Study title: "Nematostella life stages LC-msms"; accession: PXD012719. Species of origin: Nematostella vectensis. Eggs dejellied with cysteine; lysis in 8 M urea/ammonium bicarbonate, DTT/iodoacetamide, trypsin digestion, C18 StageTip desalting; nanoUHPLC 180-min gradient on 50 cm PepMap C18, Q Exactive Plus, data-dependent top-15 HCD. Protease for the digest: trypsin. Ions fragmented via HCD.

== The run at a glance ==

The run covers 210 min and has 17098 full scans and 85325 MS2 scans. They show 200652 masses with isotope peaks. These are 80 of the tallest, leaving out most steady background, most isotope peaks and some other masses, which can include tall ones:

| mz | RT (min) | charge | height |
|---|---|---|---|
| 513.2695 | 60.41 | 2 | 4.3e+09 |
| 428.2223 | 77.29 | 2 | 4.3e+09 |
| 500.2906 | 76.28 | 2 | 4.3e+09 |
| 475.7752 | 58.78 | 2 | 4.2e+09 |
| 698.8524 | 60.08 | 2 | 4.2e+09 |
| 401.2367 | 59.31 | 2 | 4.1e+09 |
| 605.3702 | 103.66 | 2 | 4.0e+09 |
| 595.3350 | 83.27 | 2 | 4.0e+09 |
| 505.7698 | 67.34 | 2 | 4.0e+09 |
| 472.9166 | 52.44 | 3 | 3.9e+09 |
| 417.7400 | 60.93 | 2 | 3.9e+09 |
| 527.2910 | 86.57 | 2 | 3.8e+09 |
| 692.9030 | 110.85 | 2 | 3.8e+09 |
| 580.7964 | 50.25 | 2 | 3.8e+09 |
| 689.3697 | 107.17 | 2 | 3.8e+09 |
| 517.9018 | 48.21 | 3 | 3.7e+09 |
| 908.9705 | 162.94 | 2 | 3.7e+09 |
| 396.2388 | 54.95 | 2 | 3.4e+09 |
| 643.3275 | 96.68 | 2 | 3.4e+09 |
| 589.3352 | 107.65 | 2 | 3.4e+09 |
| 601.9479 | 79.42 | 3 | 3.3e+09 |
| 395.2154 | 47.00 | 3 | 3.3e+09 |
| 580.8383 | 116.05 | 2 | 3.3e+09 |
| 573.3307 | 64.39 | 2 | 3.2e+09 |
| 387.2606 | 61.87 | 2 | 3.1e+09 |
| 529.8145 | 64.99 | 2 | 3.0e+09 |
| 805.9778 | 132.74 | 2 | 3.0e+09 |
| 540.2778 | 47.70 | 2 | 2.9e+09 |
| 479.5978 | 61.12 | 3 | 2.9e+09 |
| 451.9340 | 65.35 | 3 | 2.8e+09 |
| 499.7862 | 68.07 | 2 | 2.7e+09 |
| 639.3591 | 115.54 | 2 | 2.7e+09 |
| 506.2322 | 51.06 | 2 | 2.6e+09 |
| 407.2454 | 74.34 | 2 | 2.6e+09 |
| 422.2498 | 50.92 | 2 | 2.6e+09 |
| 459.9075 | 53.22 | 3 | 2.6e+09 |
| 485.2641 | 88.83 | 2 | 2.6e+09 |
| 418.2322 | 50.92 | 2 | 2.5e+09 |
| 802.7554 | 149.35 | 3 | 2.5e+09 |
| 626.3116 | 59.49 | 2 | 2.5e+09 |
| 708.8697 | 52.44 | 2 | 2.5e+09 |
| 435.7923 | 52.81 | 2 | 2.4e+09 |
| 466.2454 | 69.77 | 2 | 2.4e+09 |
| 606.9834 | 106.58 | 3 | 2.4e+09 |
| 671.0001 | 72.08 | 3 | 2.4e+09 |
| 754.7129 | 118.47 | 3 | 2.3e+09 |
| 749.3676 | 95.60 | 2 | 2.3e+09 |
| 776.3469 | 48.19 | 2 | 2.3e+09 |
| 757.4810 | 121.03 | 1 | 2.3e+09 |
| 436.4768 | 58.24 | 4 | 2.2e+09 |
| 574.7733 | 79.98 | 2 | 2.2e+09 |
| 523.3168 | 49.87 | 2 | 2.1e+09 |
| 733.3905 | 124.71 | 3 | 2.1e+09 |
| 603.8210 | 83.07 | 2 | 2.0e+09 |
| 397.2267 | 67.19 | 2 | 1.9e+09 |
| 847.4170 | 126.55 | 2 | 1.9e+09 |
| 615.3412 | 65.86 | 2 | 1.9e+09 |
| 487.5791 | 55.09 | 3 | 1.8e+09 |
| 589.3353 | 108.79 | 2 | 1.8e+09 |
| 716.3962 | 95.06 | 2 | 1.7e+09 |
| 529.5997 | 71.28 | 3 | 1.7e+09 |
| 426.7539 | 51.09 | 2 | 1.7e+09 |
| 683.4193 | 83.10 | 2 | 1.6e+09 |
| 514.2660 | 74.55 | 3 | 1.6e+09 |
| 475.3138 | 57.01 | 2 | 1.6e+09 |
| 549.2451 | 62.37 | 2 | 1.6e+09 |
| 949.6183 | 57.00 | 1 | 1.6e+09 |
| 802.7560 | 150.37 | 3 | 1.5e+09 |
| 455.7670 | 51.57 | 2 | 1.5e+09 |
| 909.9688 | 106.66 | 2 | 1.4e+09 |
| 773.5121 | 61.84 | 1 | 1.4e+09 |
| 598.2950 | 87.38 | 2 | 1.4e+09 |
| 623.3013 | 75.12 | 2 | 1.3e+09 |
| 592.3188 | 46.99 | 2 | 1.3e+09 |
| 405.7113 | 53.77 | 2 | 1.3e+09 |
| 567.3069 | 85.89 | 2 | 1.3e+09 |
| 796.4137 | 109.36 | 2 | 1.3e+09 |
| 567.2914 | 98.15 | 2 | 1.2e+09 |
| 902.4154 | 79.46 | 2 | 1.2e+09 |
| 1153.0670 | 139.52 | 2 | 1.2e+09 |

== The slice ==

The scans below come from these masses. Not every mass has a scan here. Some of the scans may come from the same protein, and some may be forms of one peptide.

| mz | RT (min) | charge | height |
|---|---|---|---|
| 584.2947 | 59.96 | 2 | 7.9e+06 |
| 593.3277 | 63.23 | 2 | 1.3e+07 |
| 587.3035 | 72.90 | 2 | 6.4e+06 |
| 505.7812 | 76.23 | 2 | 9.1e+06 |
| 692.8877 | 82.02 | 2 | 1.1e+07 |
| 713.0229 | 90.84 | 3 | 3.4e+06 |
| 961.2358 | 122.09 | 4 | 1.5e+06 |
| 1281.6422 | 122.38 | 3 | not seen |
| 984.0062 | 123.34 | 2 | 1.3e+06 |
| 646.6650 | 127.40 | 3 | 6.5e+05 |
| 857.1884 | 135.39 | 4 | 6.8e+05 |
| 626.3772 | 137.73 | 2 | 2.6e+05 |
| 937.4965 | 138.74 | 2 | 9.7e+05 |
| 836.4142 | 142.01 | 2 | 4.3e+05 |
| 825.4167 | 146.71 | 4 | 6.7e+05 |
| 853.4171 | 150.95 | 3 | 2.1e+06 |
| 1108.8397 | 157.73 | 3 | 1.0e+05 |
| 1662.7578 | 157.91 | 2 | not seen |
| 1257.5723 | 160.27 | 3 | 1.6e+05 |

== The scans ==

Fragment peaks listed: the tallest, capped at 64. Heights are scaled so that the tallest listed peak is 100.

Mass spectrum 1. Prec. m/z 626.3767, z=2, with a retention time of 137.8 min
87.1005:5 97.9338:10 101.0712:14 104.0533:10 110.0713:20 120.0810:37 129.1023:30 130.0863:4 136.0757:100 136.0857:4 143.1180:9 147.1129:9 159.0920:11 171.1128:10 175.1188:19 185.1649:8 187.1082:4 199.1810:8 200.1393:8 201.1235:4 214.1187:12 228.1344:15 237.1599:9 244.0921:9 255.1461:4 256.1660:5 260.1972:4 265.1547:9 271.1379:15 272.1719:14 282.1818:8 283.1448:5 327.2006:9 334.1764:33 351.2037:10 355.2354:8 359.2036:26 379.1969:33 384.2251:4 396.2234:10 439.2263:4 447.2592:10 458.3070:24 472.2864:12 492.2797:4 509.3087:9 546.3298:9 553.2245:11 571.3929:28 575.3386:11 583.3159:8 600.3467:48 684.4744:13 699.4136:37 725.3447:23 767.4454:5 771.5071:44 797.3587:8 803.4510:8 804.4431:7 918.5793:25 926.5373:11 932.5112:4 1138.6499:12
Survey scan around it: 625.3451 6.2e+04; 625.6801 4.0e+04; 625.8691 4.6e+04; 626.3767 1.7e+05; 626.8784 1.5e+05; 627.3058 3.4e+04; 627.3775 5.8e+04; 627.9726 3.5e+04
Assignments: {"imm(Y)": 136.08, "y7": 771.51, "imm(F)": 120.08, "b3": 334.18, "y5": 571.39, "y8": 918.58, "y4": 458.31, "y1": 175.12, "y6": 684.47, "y10": 1138.65, "b2": 171.11, "a2": 143.12}
ID: LGYFSLIGLLR, very strong
Source protein: Eukaryotic translation initiation factor 3 subunit L (v1g169424, A7SDW5)

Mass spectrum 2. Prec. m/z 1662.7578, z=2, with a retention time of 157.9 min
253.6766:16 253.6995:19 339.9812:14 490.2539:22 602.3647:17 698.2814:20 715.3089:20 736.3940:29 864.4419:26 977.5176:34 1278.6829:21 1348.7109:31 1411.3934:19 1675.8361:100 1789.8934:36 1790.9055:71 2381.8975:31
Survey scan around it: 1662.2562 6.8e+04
Assignments: {"y15": 1675.84, "y16 iso1": 1790.91, "y16": 1789.89, "y8": 977.52, "y12": 1348.71, "y6": 736.39, "y7": 864.44, "y4": 490.25, "b6": 715.31, "b6-NH3": 698.28}
ID: DNWEGITDWTDAENPTEASNVLQFVEDVK as its M+2 isotope, strong
Source protein: Peroxisomal multifunctional enzyme type 2 (NEMVEDRAFT_v1g217427, A7STV7)

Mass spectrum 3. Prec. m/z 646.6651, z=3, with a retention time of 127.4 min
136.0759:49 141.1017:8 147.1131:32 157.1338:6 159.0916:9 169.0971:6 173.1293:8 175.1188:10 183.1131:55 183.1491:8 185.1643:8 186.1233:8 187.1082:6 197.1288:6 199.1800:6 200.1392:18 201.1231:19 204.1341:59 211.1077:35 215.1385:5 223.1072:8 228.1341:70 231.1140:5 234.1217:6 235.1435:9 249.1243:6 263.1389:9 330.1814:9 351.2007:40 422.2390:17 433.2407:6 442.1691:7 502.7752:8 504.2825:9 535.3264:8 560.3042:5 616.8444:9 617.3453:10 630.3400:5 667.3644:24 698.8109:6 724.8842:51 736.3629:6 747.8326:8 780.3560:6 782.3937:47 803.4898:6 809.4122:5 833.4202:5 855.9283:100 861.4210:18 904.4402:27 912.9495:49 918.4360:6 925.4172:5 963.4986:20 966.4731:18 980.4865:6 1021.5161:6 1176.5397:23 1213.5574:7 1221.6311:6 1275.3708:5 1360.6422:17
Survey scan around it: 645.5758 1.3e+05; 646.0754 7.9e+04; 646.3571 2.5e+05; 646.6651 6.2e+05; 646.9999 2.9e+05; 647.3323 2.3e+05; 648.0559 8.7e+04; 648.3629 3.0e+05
Assignments: {"y15^2": 855.93, "b2": 228.13, "y2": 204.13, "y13^2": 724.88, "y16^2": 912.95, "y14^2": 782.39, "y3": 351.20, "b2-NH3": 211.11, "y1": 147.11, "y16-NH3^2": 904.44, "y12^2": 667.36, "y9": 963.50, "a2": 200.14, "y4": 422.24, "y11^2 iso1": 617.35, "y11^2": 616.84, "y2-H2O": 186.12, "int PA-CO": 141.10, "y5": 535.33, "int PA": 169.10, "int TL-H2O": 197.13, "y2-NH3": 187.11, "int TL": 215.14, "y10^2": 560.30}
ID: LNFDDTLRPAMELAFGK, very strong
Source protein: Structural maintenance of chromosomes protein 3 (NEMVEDRAFT_v1g50013, A7SQ80)

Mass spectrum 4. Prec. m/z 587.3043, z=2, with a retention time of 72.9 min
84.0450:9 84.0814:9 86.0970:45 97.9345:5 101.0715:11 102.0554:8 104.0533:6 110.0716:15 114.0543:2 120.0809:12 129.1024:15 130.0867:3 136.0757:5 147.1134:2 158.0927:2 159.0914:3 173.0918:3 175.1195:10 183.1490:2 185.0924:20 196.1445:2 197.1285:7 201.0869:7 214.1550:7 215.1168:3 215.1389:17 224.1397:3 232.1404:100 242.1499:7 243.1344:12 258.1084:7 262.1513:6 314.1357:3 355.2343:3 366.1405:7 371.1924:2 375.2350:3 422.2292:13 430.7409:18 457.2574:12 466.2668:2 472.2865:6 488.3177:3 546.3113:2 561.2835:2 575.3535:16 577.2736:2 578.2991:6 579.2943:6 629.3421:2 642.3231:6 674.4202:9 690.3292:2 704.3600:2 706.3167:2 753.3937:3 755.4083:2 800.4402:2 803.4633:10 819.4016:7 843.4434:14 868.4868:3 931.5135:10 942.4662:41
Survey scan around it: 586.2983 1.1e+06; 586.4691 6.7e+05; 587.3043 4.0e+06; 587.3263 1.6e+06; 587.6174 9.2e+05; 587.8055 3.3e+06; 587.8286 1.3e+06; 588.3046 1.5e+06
Assignments: {"y2": 232.14, "imm(L/I)": 86.10, "b8": 942.47, "b2": 185.09, "y7^2": 430.74, "y7-NH3": 843.44, "y7-NH3^2": 422.23, "imm(F)": 120.08, "y1": 175.12, "imm(E-H2O)": 84.05, "imm(E)": 102.06, "int AE": 201.09, "parent-H2O^2": 578.30, "int AE-CO": 173.09, "y2-NH3": 215.12, "b3": 314.14, "int PIRFD": 629.34, "y1-NH3": 158.09, "b1": 114.05}
ID: (ac)-AAEPIRFDGR, strong
Source protein: Peroxisomal multifunctional enzyme type 2 (NEMVEDRAFT_v1g217427, A7STV7)
Further peaks fit a co-eluting peptide: QLIIEASPM(ox)R [z=2] - b2 242.15, b3 355.23, y5 577.27, y6 706.32, y7 819.40

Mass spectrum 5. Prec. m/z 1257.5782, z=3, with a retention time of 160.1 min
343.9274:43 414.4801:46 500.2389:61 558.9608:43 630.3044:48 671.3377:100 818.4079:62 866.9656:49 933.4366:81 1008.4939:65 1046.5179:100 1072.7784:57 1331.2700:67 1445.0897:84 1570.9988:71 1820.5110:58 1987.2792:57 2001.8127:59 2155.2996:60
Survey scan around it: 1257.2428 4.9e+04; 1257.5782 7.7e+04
Assignments: none
ID: no confident match

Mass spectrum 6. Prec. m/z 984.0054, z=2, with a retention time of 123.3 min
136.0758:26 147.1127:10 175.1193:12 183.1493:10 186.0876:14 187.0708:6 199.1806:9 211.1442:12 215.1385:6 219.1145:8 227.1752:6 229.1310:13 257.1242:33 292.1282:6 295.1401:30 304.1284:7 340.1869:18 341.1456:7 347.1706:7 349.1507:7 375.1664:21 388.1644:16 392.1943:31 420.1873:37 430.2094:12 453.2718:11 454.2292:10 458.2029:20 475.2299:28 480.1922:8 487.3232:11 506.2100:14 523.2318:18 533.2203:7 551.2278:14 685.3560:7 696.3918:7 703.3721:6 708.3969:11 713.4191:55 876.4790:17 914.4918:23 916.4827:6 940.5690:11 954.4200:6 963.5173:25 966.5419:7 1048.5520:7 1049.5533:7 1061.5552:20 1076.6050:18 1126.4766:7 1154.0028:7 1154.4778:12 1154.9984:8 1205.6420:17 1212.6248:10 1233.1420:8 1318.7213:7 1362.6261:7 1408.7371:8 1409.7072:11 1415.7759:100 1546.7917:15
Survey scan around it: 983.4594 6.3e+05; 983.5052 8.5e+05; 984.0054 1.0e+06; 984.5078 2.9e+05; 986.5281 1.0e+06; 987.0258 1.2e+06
Assignments: {"y12": 1415.78, "y6": 713.42, "b5": 420.19, "b4": 257.12, "a5": 392.19, "imm(Y)": 136.08, "y8": 963.52, "y9": 1076.61, "int PLE": 340.19, "a6": 523.23, "y7": 876.48, "y10": 1205.64, "b6": 551.23, "b3": 186.09, "a4": 229.13, "int PL": 211.14, "y12^2": 708.40, "int PLEL": 453.27, "y4": 487.32, "int PENL": 454.23, "y1": 147.11, "int PL-CO": 183.15, "int LL-CO": 199.18, "b6-H2O": 533.22, "int GGAY": 349.15, "y6-NH3": 696.39, "y11": 1318.72, "int PEN": 341.15, "int LL": 227.18, "int GAY": 292.13}
ID: AGGAYMPLELSYPENLLK as its M+1 isotope, very strong
Source protein: Uncharacterized protein (NEMVEDRAFT_v1g221241, A7T272)

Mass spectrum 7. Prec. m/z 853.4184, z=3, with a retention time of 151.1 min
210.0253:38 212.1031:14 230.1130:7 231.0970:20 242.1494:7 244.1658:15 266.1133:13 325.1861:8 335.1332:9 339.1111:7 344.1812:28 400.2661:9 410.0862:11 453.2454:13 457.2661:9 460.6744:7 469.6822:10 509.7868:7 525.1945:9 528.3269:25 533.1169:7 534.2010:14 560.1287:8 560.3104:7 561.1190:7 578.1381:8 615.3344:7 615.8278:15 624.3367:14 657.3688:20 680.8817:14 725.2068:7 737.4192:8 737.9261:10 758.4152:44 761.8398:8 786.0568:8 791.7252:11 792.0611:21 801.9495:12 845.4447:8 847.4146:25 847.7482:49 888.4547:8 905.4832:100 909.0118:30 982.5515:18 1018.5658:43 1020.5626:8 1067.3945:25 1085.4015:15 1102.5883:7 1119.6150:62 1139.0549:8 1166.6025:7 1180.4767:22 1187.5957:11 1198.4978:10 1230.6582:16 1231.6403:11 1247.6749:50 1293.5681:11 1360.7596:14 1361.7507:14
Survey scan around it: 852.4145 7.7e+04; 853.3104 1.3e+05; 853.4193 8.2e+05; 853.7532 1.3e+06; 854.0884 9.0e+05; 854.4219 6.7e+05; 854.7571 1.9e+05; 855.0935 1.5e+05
Assignments: {"y7": 905.48, "y6": 758.42, "y8": 1018.57, "y7^2": 453.25, "y7-NH3": 888.45, "y8^2": 509.79}
ID: NAGATC(cam)YMNSVIQQLFMIPELR as its M+2 isotope, weak; or N(deam)AGATC(cam)YMNSVIQQLFMIPELR as its M+1 isotope, very weak
Source protein: ubiquitinyl hydrolase 1 (NEMVEDRAFT_v1g172156, A7SMM5), if the peptide is right

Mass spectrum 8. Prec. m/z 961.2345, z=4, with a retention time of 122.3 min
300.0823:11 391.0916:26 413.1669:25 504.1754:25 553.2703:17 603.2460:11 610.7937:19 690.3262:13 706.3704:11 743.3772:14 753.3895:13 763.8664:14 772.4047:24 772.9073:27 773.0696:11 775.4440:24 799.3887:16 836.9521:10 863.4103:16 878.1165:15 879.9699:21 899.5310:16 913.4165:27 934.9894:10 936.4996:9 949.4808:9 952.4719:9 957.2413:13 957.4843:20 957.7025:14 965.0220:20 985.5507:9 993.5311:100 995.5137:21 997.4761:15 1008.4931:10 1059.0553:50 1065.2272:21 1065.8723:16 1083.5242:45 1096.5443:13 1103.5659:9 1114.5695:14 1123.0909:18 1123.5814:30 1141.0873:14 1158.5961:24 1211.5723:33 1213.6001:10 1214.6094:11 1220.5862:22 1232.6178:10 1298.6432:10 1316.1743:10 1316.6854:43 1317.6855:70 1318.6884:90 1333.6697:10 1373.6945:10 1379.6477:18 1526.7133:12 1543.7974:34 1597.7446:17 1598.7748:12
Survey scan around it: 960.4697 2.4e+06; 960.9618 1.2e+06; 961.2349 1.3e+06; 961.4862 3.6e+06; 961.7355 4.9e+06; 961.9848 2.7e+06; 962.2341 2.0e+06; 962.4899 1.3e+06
Assignments: {"y19^2": 993.53, "y20^2": 1059.06, "y10": 1083.52, "y14": 1543.80, "b11": 1211.57, "y8": 913.42, "y14^2 iso1": 772.91, "y22^2": 1158.60, "y14^2": 772.40, "y11": 1220.59, "y16^2": 879.97, "y18^2": 965.02, "y11^2": 610.79, "y21^2": 1123.09, "b13": 1379.65, "y5": 553.27, "b15": 1597.74, "b15^2": 799.39, "b16^2": 863.41, "b9": 997.48, "y21-NH3^2": 1114.57, "b14^2": 763.87, "b13^2": 690.33, "y7": 753.39, "b10": 1096.54, "b14": 1526.71, "y20^3": 706.37, "y34^3": 1214.61, "y25^2": 1316.17, "y9-H2O": 1008.49, "y12": 1333.67, "y26^2": 1373.69, "y17^2": 936.50}
ID: LSGDYNPLHVDPAFAQMGGLSKPILHGLC(cam)SLGYSAR, very strong
Source protein: Peroxisomal multifunctional enzyme type 2 (NEMVEDRAFT_v1g217427, A7STV7)

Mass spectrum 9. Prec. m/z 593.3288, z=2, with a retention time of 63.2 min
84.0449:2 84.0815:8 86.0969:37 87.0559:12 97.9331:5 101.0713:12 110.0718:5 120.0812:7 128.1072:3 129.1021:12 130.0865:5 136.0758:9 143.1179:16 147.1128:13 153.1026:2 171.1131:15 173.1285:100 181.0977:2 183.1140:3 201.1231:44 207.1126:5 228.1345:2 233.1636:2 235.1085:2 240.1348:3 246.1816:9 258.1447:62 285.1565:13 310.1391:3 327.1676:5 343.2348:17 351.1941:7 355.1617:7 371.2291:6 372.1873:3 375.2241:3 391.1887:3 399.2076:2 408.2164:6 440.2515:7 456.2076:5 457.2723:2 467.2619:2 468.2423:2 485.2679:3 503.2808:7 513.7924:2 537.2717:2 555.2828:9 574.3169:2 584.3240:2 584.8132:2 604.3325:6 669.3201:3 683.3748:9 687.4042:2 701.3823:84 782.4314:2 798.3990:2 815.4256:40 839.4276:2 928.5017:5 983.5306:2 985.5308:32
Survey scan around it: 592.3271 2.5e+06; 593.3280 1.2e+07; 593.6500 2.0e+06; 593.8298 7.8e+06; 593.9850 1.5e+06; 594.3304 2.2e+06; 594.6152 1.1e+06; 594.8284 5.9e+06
Assignments: {"a2": 173.13, "y7": 701.38, "b3": 258.14, "b2": 201.12, "y8": 815.43, "imm(L/I)": 86.10, "y10": 985.53, "a4": 343.23, "int LG-CO": 143.12, "int LG": 171.11, "y1": 147.11, "int GLN": 285.16, "imm(N)": 87.06, "y1-H2O": 129.10, "b7": 683.37, "y2": 246.18, "imm(K-NH3)": 84.08, "y5": 503.28, "y7^2": 351.19, "y6": 604.33, "b4": 371.23, "y8^2": 408.22, "y9": 928.50, "int PTGAE": 456.21, "y1-NH3": 130.09, "int PTGA": 327.17, "b3-H2O": 240.13, "b2-H2O": 183.11, "y3": 375.22, "b5": 485.27, "int LN": 228.13, "b5-H2O": 467.26, "imm(E-H2O)": 84.04, "y8-H2O^2": 399.21, "b5-NH3": 468.24, "parent-H2O^2": 584.32, "y8-NH3": 798.40, "parent-NH3^2": 584.81}
ID: SLGLNPTGAEVK, very strong
Source protein: EF-hand domain-containing protein (NEMVEDRAFT_v1g177611, A7RGK2)

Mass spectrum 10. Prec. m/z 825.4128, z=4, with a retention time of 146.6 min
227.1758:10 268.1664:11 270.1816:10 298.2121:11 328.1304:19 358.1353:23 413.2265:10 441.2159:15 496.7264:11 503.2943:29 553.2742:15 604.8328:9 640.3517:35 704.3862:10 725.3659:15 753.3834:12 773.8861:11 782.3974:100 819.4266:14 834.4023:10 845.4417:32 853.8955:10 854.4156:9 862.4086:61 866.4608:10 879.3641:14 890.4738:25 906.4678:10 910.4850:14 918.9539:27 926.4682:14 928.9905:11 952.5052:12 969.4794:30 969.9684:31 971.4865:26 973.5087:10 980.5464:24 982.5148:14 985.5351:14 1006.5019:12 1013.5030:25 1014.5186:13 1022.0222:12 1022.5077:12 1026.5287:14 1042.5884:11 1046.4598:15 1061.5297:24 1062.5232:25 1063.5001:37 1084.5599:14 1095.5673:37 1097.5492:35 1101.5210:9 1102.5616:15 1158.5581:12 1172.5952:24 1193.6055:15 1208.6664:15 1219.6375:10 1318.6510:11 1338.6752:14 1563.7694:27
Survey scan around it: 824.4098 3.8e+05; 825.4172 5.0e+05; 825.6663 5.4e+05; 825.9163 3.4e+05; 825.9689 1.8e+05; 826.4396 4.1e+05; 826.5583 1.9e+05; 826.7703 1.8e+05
Assignments: {"y13^2": 782.40, "y14^2": 862.41, "b9": 1063.50, "y5": 640.35, "y16^2": 969.48, "y4": 503.29, "y13": 1563.77, "y15^2": 918.95, "y18^2": 1061.53, "b3": 358.14, "b9-NH3": 1046.46, "y12-NH3^2": 725.37, "y10-NH3": 1193.61, "b7": 879.36, "y11": 1338.68, "y8": 982.51, "b10-H2O": 1158.56, "y13-NH3^2": 773.89, "int LLA": 298.21, "y14-NH3^2": 853.90, "int LL": 227.18}
ID: NDQMYNLLAIALTLC(cam)PQQLDENVHSQLR as its M+1 isotope, strong
Source protein: Eukaryotic translation initiation factor 3 subunit L (v1g169424, A7SDW5)

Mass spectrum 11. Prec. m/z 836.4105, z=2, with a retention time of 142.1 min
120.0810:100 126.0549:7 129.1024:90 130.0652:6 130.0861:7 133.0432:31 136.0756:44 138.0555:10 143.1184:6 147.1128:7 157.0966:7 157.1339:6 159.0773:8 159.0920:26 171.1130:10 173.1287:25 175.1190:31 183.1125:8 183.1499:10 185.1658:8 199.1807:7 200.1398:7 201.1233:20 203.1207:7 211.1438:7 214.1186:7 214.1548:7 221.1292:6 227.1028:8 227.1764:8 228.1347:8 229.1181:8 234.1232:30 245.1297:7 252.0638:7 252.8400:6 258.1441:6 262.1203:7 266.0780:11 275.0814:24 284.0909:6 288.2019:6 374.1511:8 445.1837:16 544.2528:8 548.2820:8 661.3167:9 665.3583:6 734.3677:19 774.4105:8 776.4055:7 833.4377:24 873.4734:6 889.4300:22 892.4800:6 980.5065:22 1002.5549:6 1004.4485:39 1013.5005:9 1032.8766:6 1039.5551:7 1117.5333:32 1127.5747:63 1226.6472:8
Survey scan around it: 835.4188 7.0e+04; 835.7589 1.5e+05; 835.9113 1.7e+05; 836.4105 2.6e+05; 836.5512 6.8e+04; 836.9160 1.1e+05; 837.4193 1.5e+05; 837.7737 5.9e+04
Assignments: {"imm(F)": 120.08, "y8": 1127.57, "y1": 175.12, "imm(C(cam))": 133.04, "imm(W)": 159.09, "y6": 833.44, "y7": 980.51, "y5": 734.37, "b4": 445.18, "b2": 171.11, "y4": 548.28, "int C(cam)NV": 374.15, "b5": 544.25, "y9": 1226.65, "y2": 288.20, "a2": 143.12}
ID: VAC(cam)NVFFVWEMLR as its M+1 isotope, very strong
Source protein: Uncharacterized protein (NEMVEDRAFT_v1g221241, A7T272)

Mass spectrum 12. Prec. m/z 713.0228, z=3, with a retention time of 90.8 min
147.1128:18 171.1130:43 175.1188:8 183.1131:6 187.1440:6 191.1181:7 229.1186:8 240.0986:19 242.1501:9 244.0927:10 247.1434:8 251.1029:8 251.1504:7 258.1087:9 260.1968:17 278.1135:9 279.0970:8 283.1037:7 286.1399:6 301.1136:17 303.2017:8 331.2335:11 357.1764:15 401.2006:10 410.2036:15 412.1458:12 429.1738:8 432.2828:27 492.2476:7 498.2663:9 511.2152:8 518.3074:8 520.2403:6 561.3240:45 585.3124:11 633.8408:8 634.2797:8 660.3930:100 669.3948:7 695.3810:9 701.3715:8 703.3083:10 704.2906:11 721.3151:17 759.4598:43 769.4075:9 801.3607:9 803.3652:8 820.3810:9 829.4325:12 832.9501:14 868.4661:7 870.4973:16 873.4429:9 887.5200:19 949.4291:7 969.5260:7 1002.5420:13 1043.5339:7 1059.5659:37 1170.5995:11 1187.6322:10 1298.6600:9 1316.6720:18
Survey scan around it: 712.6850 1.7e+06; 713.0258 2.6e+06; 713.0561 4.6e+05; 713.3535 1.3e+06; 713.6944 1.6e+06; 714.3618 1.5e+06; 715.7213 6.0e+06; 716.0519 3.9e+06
Assignments: {"y6": 660.39, "y5": 561.32, "b2": 171.11, "y7": 759.46, "y10": 1059.57, "y4": 432.28, "y8": 887.52, "int EQ-H2O": 240.10, "y1": 147.11, "y12": 1316.67, "int QGD": 301.11, "y2": 260.20, "b7": 721.32, "y8-NH3": 870.50, "b4": 357.18, "y9": 1002.54, "y3": 331.23, "b7-NH3": 704.29, "y11-NH3": 1170.60, "y11-H2O^2": 585.31, "b7-H2O": 703.31, "int DQ": 244.09, "y11": 1187.63, "int VETA": 401.20, "b8": 820.38, "int EQ": 258.11, "int YN": 278.11, "y12-H2O": 1298.66, "b3": 242.15, "int VE": 229.12, "b6": 634.28, "int QGDQ": 429.17, "int DY": 279.10, "int DY-CO": 251.10, "a5": 492.25, "b9": 949.43, "int VAD": 286.14, "b5": 520.24}
ID: AVADYNSVEQGDQVVETAIK as its M+1 isotope, very strong
Source protein: Peroxisomal multifunctional enzyme type 2 (NEMVEDRAFT_v1g217427, A7STV7)

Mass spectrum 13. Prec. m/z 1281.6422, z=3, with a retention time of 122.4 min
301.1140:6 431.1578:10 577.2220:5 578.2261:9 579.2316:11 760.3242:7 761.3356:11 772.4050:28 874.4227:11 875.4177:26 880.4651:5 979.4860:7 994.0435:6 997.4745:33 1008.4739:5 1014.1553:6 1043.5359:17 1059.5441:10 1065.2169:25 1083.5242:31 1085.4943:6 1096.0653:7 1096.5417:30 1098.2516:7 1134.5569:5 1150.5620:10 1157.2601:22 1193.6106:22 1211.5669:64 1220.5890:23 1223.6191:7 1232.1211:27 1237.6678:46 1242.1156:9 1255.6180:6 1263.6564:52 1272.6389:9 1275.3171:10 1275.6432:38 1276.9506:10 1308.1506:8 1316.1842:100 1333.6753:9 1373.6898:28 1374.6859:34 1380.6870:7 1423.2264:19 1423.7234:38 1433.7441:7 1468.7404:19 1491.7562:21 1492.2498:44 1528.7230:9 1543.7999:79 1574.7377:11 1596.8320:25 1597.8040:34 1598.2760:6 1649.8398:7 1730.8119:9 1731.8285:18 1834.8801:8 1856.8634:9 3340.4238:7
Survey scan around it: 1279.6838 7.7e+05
Assignments: {"y25^2": 1316.18, "y14": 1543.80, "b11": 1211.57, "y28^2 iso1": 1492.25, "parent-NH3^3": 1275.64, "y27^2 iso1": 1423.72, "b9": 997.47, "y10": 1083.52, "b10": 1096.54, "y26^2": 1373.69, "y14^2": 772.41, "y30^2": 1596.83, "y11": 1220.59, "y28^2": 1491.76, "y27^2": 1423.23, "parent-H2O^3": 1275.32, "y12": 1333.68, "b17": 1856.86, "y23-NH3^2": 1223.62}
ID: LSGDYNPLHVDPAFAQMGGLSKPILHGLC(cam)SLGYSAR as its M+1 isotope, strong
Source protein: Peroxisomal multifunctional enzyme type 2 (NEMVEDRAFT_v1g217427, A7STV7)

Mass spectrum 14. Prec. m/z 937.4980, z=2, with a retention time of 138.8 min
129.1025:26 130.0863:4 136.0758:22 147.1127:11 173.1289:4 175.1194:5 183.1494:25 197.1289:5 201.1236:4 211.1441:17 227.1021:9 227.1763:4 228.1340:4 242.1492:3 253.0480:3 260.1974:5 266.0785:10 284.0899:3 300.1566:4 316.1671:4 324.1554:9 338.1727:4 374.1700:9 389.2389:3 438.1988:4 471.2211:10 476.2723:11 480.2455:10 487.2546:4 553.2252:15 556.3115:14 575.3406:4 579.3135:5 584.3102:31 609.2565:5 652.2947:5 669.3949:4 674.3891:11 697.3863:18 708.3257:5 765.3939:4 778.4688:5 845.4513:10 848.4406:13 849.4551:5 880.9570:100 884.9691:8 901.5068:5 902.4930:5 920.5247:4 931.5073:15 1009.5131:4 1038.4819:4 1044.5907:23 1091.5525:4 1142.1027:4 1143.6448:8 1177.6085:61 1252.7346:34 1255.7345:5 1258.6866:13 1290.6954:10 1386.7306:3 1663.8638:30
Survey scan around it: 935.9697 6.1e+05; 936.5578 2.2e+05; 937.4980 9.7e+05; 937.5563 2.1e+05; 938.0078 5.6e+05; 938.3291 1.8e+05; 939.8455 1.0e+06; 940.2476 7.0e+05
Assignments: {"y16^2": 880.96, "y11": 1177.61, "b5": 584.31, "y15": 1663.86, "y1-H2O": 129.10, "a2": 183.15, "b6": 697.39, "b2": 211.14, "a5": 556.31, "y1": 147.11, "int PPEF": 471.22, "y12": 1290.70, "y4": 480.25, "int PEF": 374.17, "int PE": 227.10, "int PPE": 324.16, "y5": 579.31, "a6": 669.39, "y1-NH3": 130.09, "int IS-CO": 173.13, "int IS": 201.12, "int PEFI": 487.25}
ID: IPPEFIPDISSVVFGEK, strong
Source protein: COMM domain-containing protein 5 (NEMVEDRAFT_v1g226878, A7S655)

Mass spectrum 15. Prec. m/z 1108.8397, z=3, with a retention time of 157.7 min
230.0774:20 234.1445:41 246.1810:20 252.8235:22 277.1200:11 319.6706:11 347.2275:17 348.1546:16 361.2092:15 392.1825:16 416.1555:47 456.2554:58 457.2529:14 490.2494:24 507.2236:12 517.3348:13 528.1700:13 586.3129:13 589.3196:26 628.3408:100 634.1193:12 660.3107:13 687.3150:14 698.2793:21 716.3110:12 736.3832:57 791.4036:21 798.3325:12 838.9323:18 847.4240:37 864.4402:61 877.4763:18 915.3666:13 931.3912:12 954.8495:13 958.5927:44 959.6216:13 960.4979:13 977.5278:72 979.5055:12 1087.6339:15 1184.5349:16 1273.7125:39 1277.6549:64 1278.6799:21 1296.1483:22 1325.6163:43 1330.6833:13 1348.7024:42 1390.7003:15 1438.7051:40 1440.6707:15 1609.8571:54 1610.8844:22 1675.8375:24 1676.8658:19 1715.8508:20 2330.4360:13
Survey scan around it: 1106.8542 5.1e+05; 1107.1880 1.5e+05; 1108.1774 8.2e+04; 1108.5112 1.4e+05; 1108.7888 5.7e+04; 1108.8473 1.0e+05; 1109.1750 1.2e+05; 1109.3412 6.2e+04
Assignments: {"y8": 977.53, "y11": 1277.65, "y7": 864.44, "y6": 736.38, "b3": 416.16, "y12": 1348.70, "y7-NH3": 847.42, "y5": 589.32, "y4": 490.25, "y15": 1675.84, "b6-NH3": 698.28, "b2": 230.08, "y2": 246.18, "y3": 361.21, "y8-NH3": 960.50, "b4-NH3": 528.17, "y12-H2O": 1330.68, "b7-H2O": 798.33, "b8": 931.39}
ID: DNWEGITDWTDAENPTEASNVLQFVEDVK as its M+2 isotope, strong
Source protein: Peroxisomal multifunctional enzyme type 2 (NEMVEDRAFT_v1g217427, A7STV7)

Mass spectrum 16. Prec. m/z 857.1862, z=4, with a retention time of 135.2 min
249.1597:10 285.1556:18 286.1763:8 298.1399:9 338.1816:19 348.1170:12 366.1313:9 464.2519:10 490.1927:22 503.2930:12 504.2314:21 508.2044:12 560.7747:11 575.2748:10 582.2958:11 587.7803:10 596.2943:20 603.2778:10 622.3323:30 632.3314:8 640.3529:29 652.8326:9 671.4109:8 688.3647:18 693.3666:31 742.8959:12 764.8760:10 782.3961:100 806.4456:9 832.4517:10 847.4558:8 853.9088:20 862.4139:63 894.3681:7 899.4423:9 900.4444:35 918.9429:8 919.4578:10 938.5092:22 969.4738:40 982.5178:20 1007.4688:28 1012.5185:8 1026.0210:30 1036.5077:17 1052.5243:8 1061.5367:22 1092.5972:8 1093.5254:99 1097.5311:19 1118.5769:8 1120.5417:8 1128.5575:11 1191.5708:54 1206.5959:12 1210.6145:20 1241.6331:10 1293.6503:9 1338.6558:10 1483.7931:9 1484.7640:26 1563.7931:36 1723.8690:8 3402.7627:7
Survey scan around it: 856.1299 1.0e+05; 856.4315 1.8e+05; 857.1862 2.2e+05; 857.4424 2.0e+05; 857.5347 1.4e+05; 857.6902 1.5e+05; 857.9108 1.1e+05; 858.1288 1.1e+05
Assignments: {"y13^2": 782.40, "y14^2": 862.41, "b10": 1191.57, "y16^2": 969.47, "y13": 1563.79, "y17^2": 1026.02, "y5-H2O": 622.33, "y5": 640.35, "b8": 1007.47, "y18^2": 1061.54, "b8^2": 504.23, "y14-NH3^2": 853.91, "y10": 1210.61, "b10^2": 596.29, "y8": 982.52, "y9": 1097.53, "b12^2": 688.36, "y7^3": 285.16, "y4": 503.29, "b9^2": 560.77, "y11": 1338.66, "y14^3": 575.27, "b10-NH3^2": 587.78, "b11^2": 652.83, "y15^2": 918.94, "y18-H2O^2": 1052.52, "int ALT": 286.18, "b9": 1120.54, "b7": 894.37}
ID: KNDQMYNLLAIALTLC(cam)PQQLDENVHSQLR, very strong
Source protein: Eukaryotic translation initiation factor 3 subunit L (v1g169424, A7SDW5)

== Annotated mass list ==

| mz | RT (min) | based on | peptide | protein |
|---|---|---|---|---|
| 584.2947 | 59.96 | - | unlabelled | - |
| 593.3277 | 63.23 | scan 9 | SLGLNPTGAEVK | EF-hand domain-containing protein (A7RGK2) |
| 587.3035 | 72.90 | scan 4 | (ac)-AAEPIRFDGR | Peroxisomal multifunctional enzyme type 2 (A7STV7) |
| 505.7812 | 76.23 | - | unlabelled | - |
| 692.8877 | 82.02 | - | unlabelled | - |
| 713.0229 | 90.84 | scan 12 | AVADYNSVEQGDQVVETAIK as its M+1 isotope | Peroxisomal multifunctional enzyme type 2 (A7STV7) |
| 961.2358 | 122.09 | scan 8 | LSGDYNPLHVDPAFAQMGGLSKPILHGLC(cam)SLGYSAR | Peroxisomal multifunctional enzyme type 2 (A7STV7) |
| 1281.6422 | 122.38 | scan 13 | LSGDYNPLHVDPAFAQMGGLSKPILHGLC(cam)SLGYSAR as its M+1 isotope | Peroxisomal multifunctional enzyme type 2 (A7STV7) |
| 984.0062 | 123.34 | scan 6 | AGGAYMPLELSYPENLLK as its M+1 isotope | Uncharacterized protein (A7T272) |
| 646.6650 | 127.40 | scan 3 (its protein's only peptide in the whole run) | LNFDDTLRPAMELAFGK | Structural maintenance of chromosomes protein 3 (A7SQ80) (rests on one peptide) |
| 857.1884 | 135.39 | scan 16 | KNDQMYNLLAIALTLC(cam)PQQLDENVHSQLR | v1g169424 |
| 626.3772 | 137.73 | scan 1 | LGYFSLIGLLR | v1g169424 |
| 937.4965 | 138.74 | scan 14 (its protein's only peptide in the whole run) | IPPEFIPDISSVVFGEK | COMM domain-containing protein 5 (A7S655) (rests on one peptide) |
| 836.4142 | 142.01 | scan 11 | VAC(cam)NVFFVWEMLR as its M+1 isotope | Uncharacterized protein (A7T272) |
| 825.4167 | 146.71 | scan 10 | NDQMYNLLAIALTLC(cam)PQQLDENVHSQLR as its M+1 isotope | v1g169424 |
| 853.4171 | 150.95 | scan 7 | NAGATC(cam)YMNSVIQQLFMIPELR as its M+2 isotope (only a guess) | ubiquitinyl hydrolase 1 (A7SMM5), if the peptide is right |
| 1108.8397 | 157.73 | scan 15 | DNWEGITDWTDAENPTEASNVLQFVEDVK as its M+2 isotope | Peroxisomal multifunctional enzyme type 2 (A7STV7) |
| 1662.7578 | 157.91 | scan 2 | DNWEGITDWTDAENPTEASNVLQFVEDVK as its M+2 isotope | Peroxisomal multifunctional enzyme type 2 (A7STV7) |
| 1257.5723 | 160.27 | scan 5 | unlabelled | - |

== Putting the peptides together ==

- Scans 1, 10 and 16: 3 peptides of Eukaryotic translation initiation factor 3 subunit L (v1g169424, A7SDW5). These scans cover residues 234-244 and 328-356 of its 525 residues.
- Scans 2, 4, 8, 12, 13 and 15: 4 peptides of Peroxisomal multifunctional enzyme type 2 (NEMVEDRAFT_v1g217427, A7STV7). These scans cover residues 2-11, 70-89, 272-300 and 499-534 of its 725 residues.
- Scans 6 and 11: 2 peptides of Uncharacterized protein (NEMVEDRAFT_v1g221241, A7T272). These scans cover residues 81-98 and 198-210 of its 705 residues.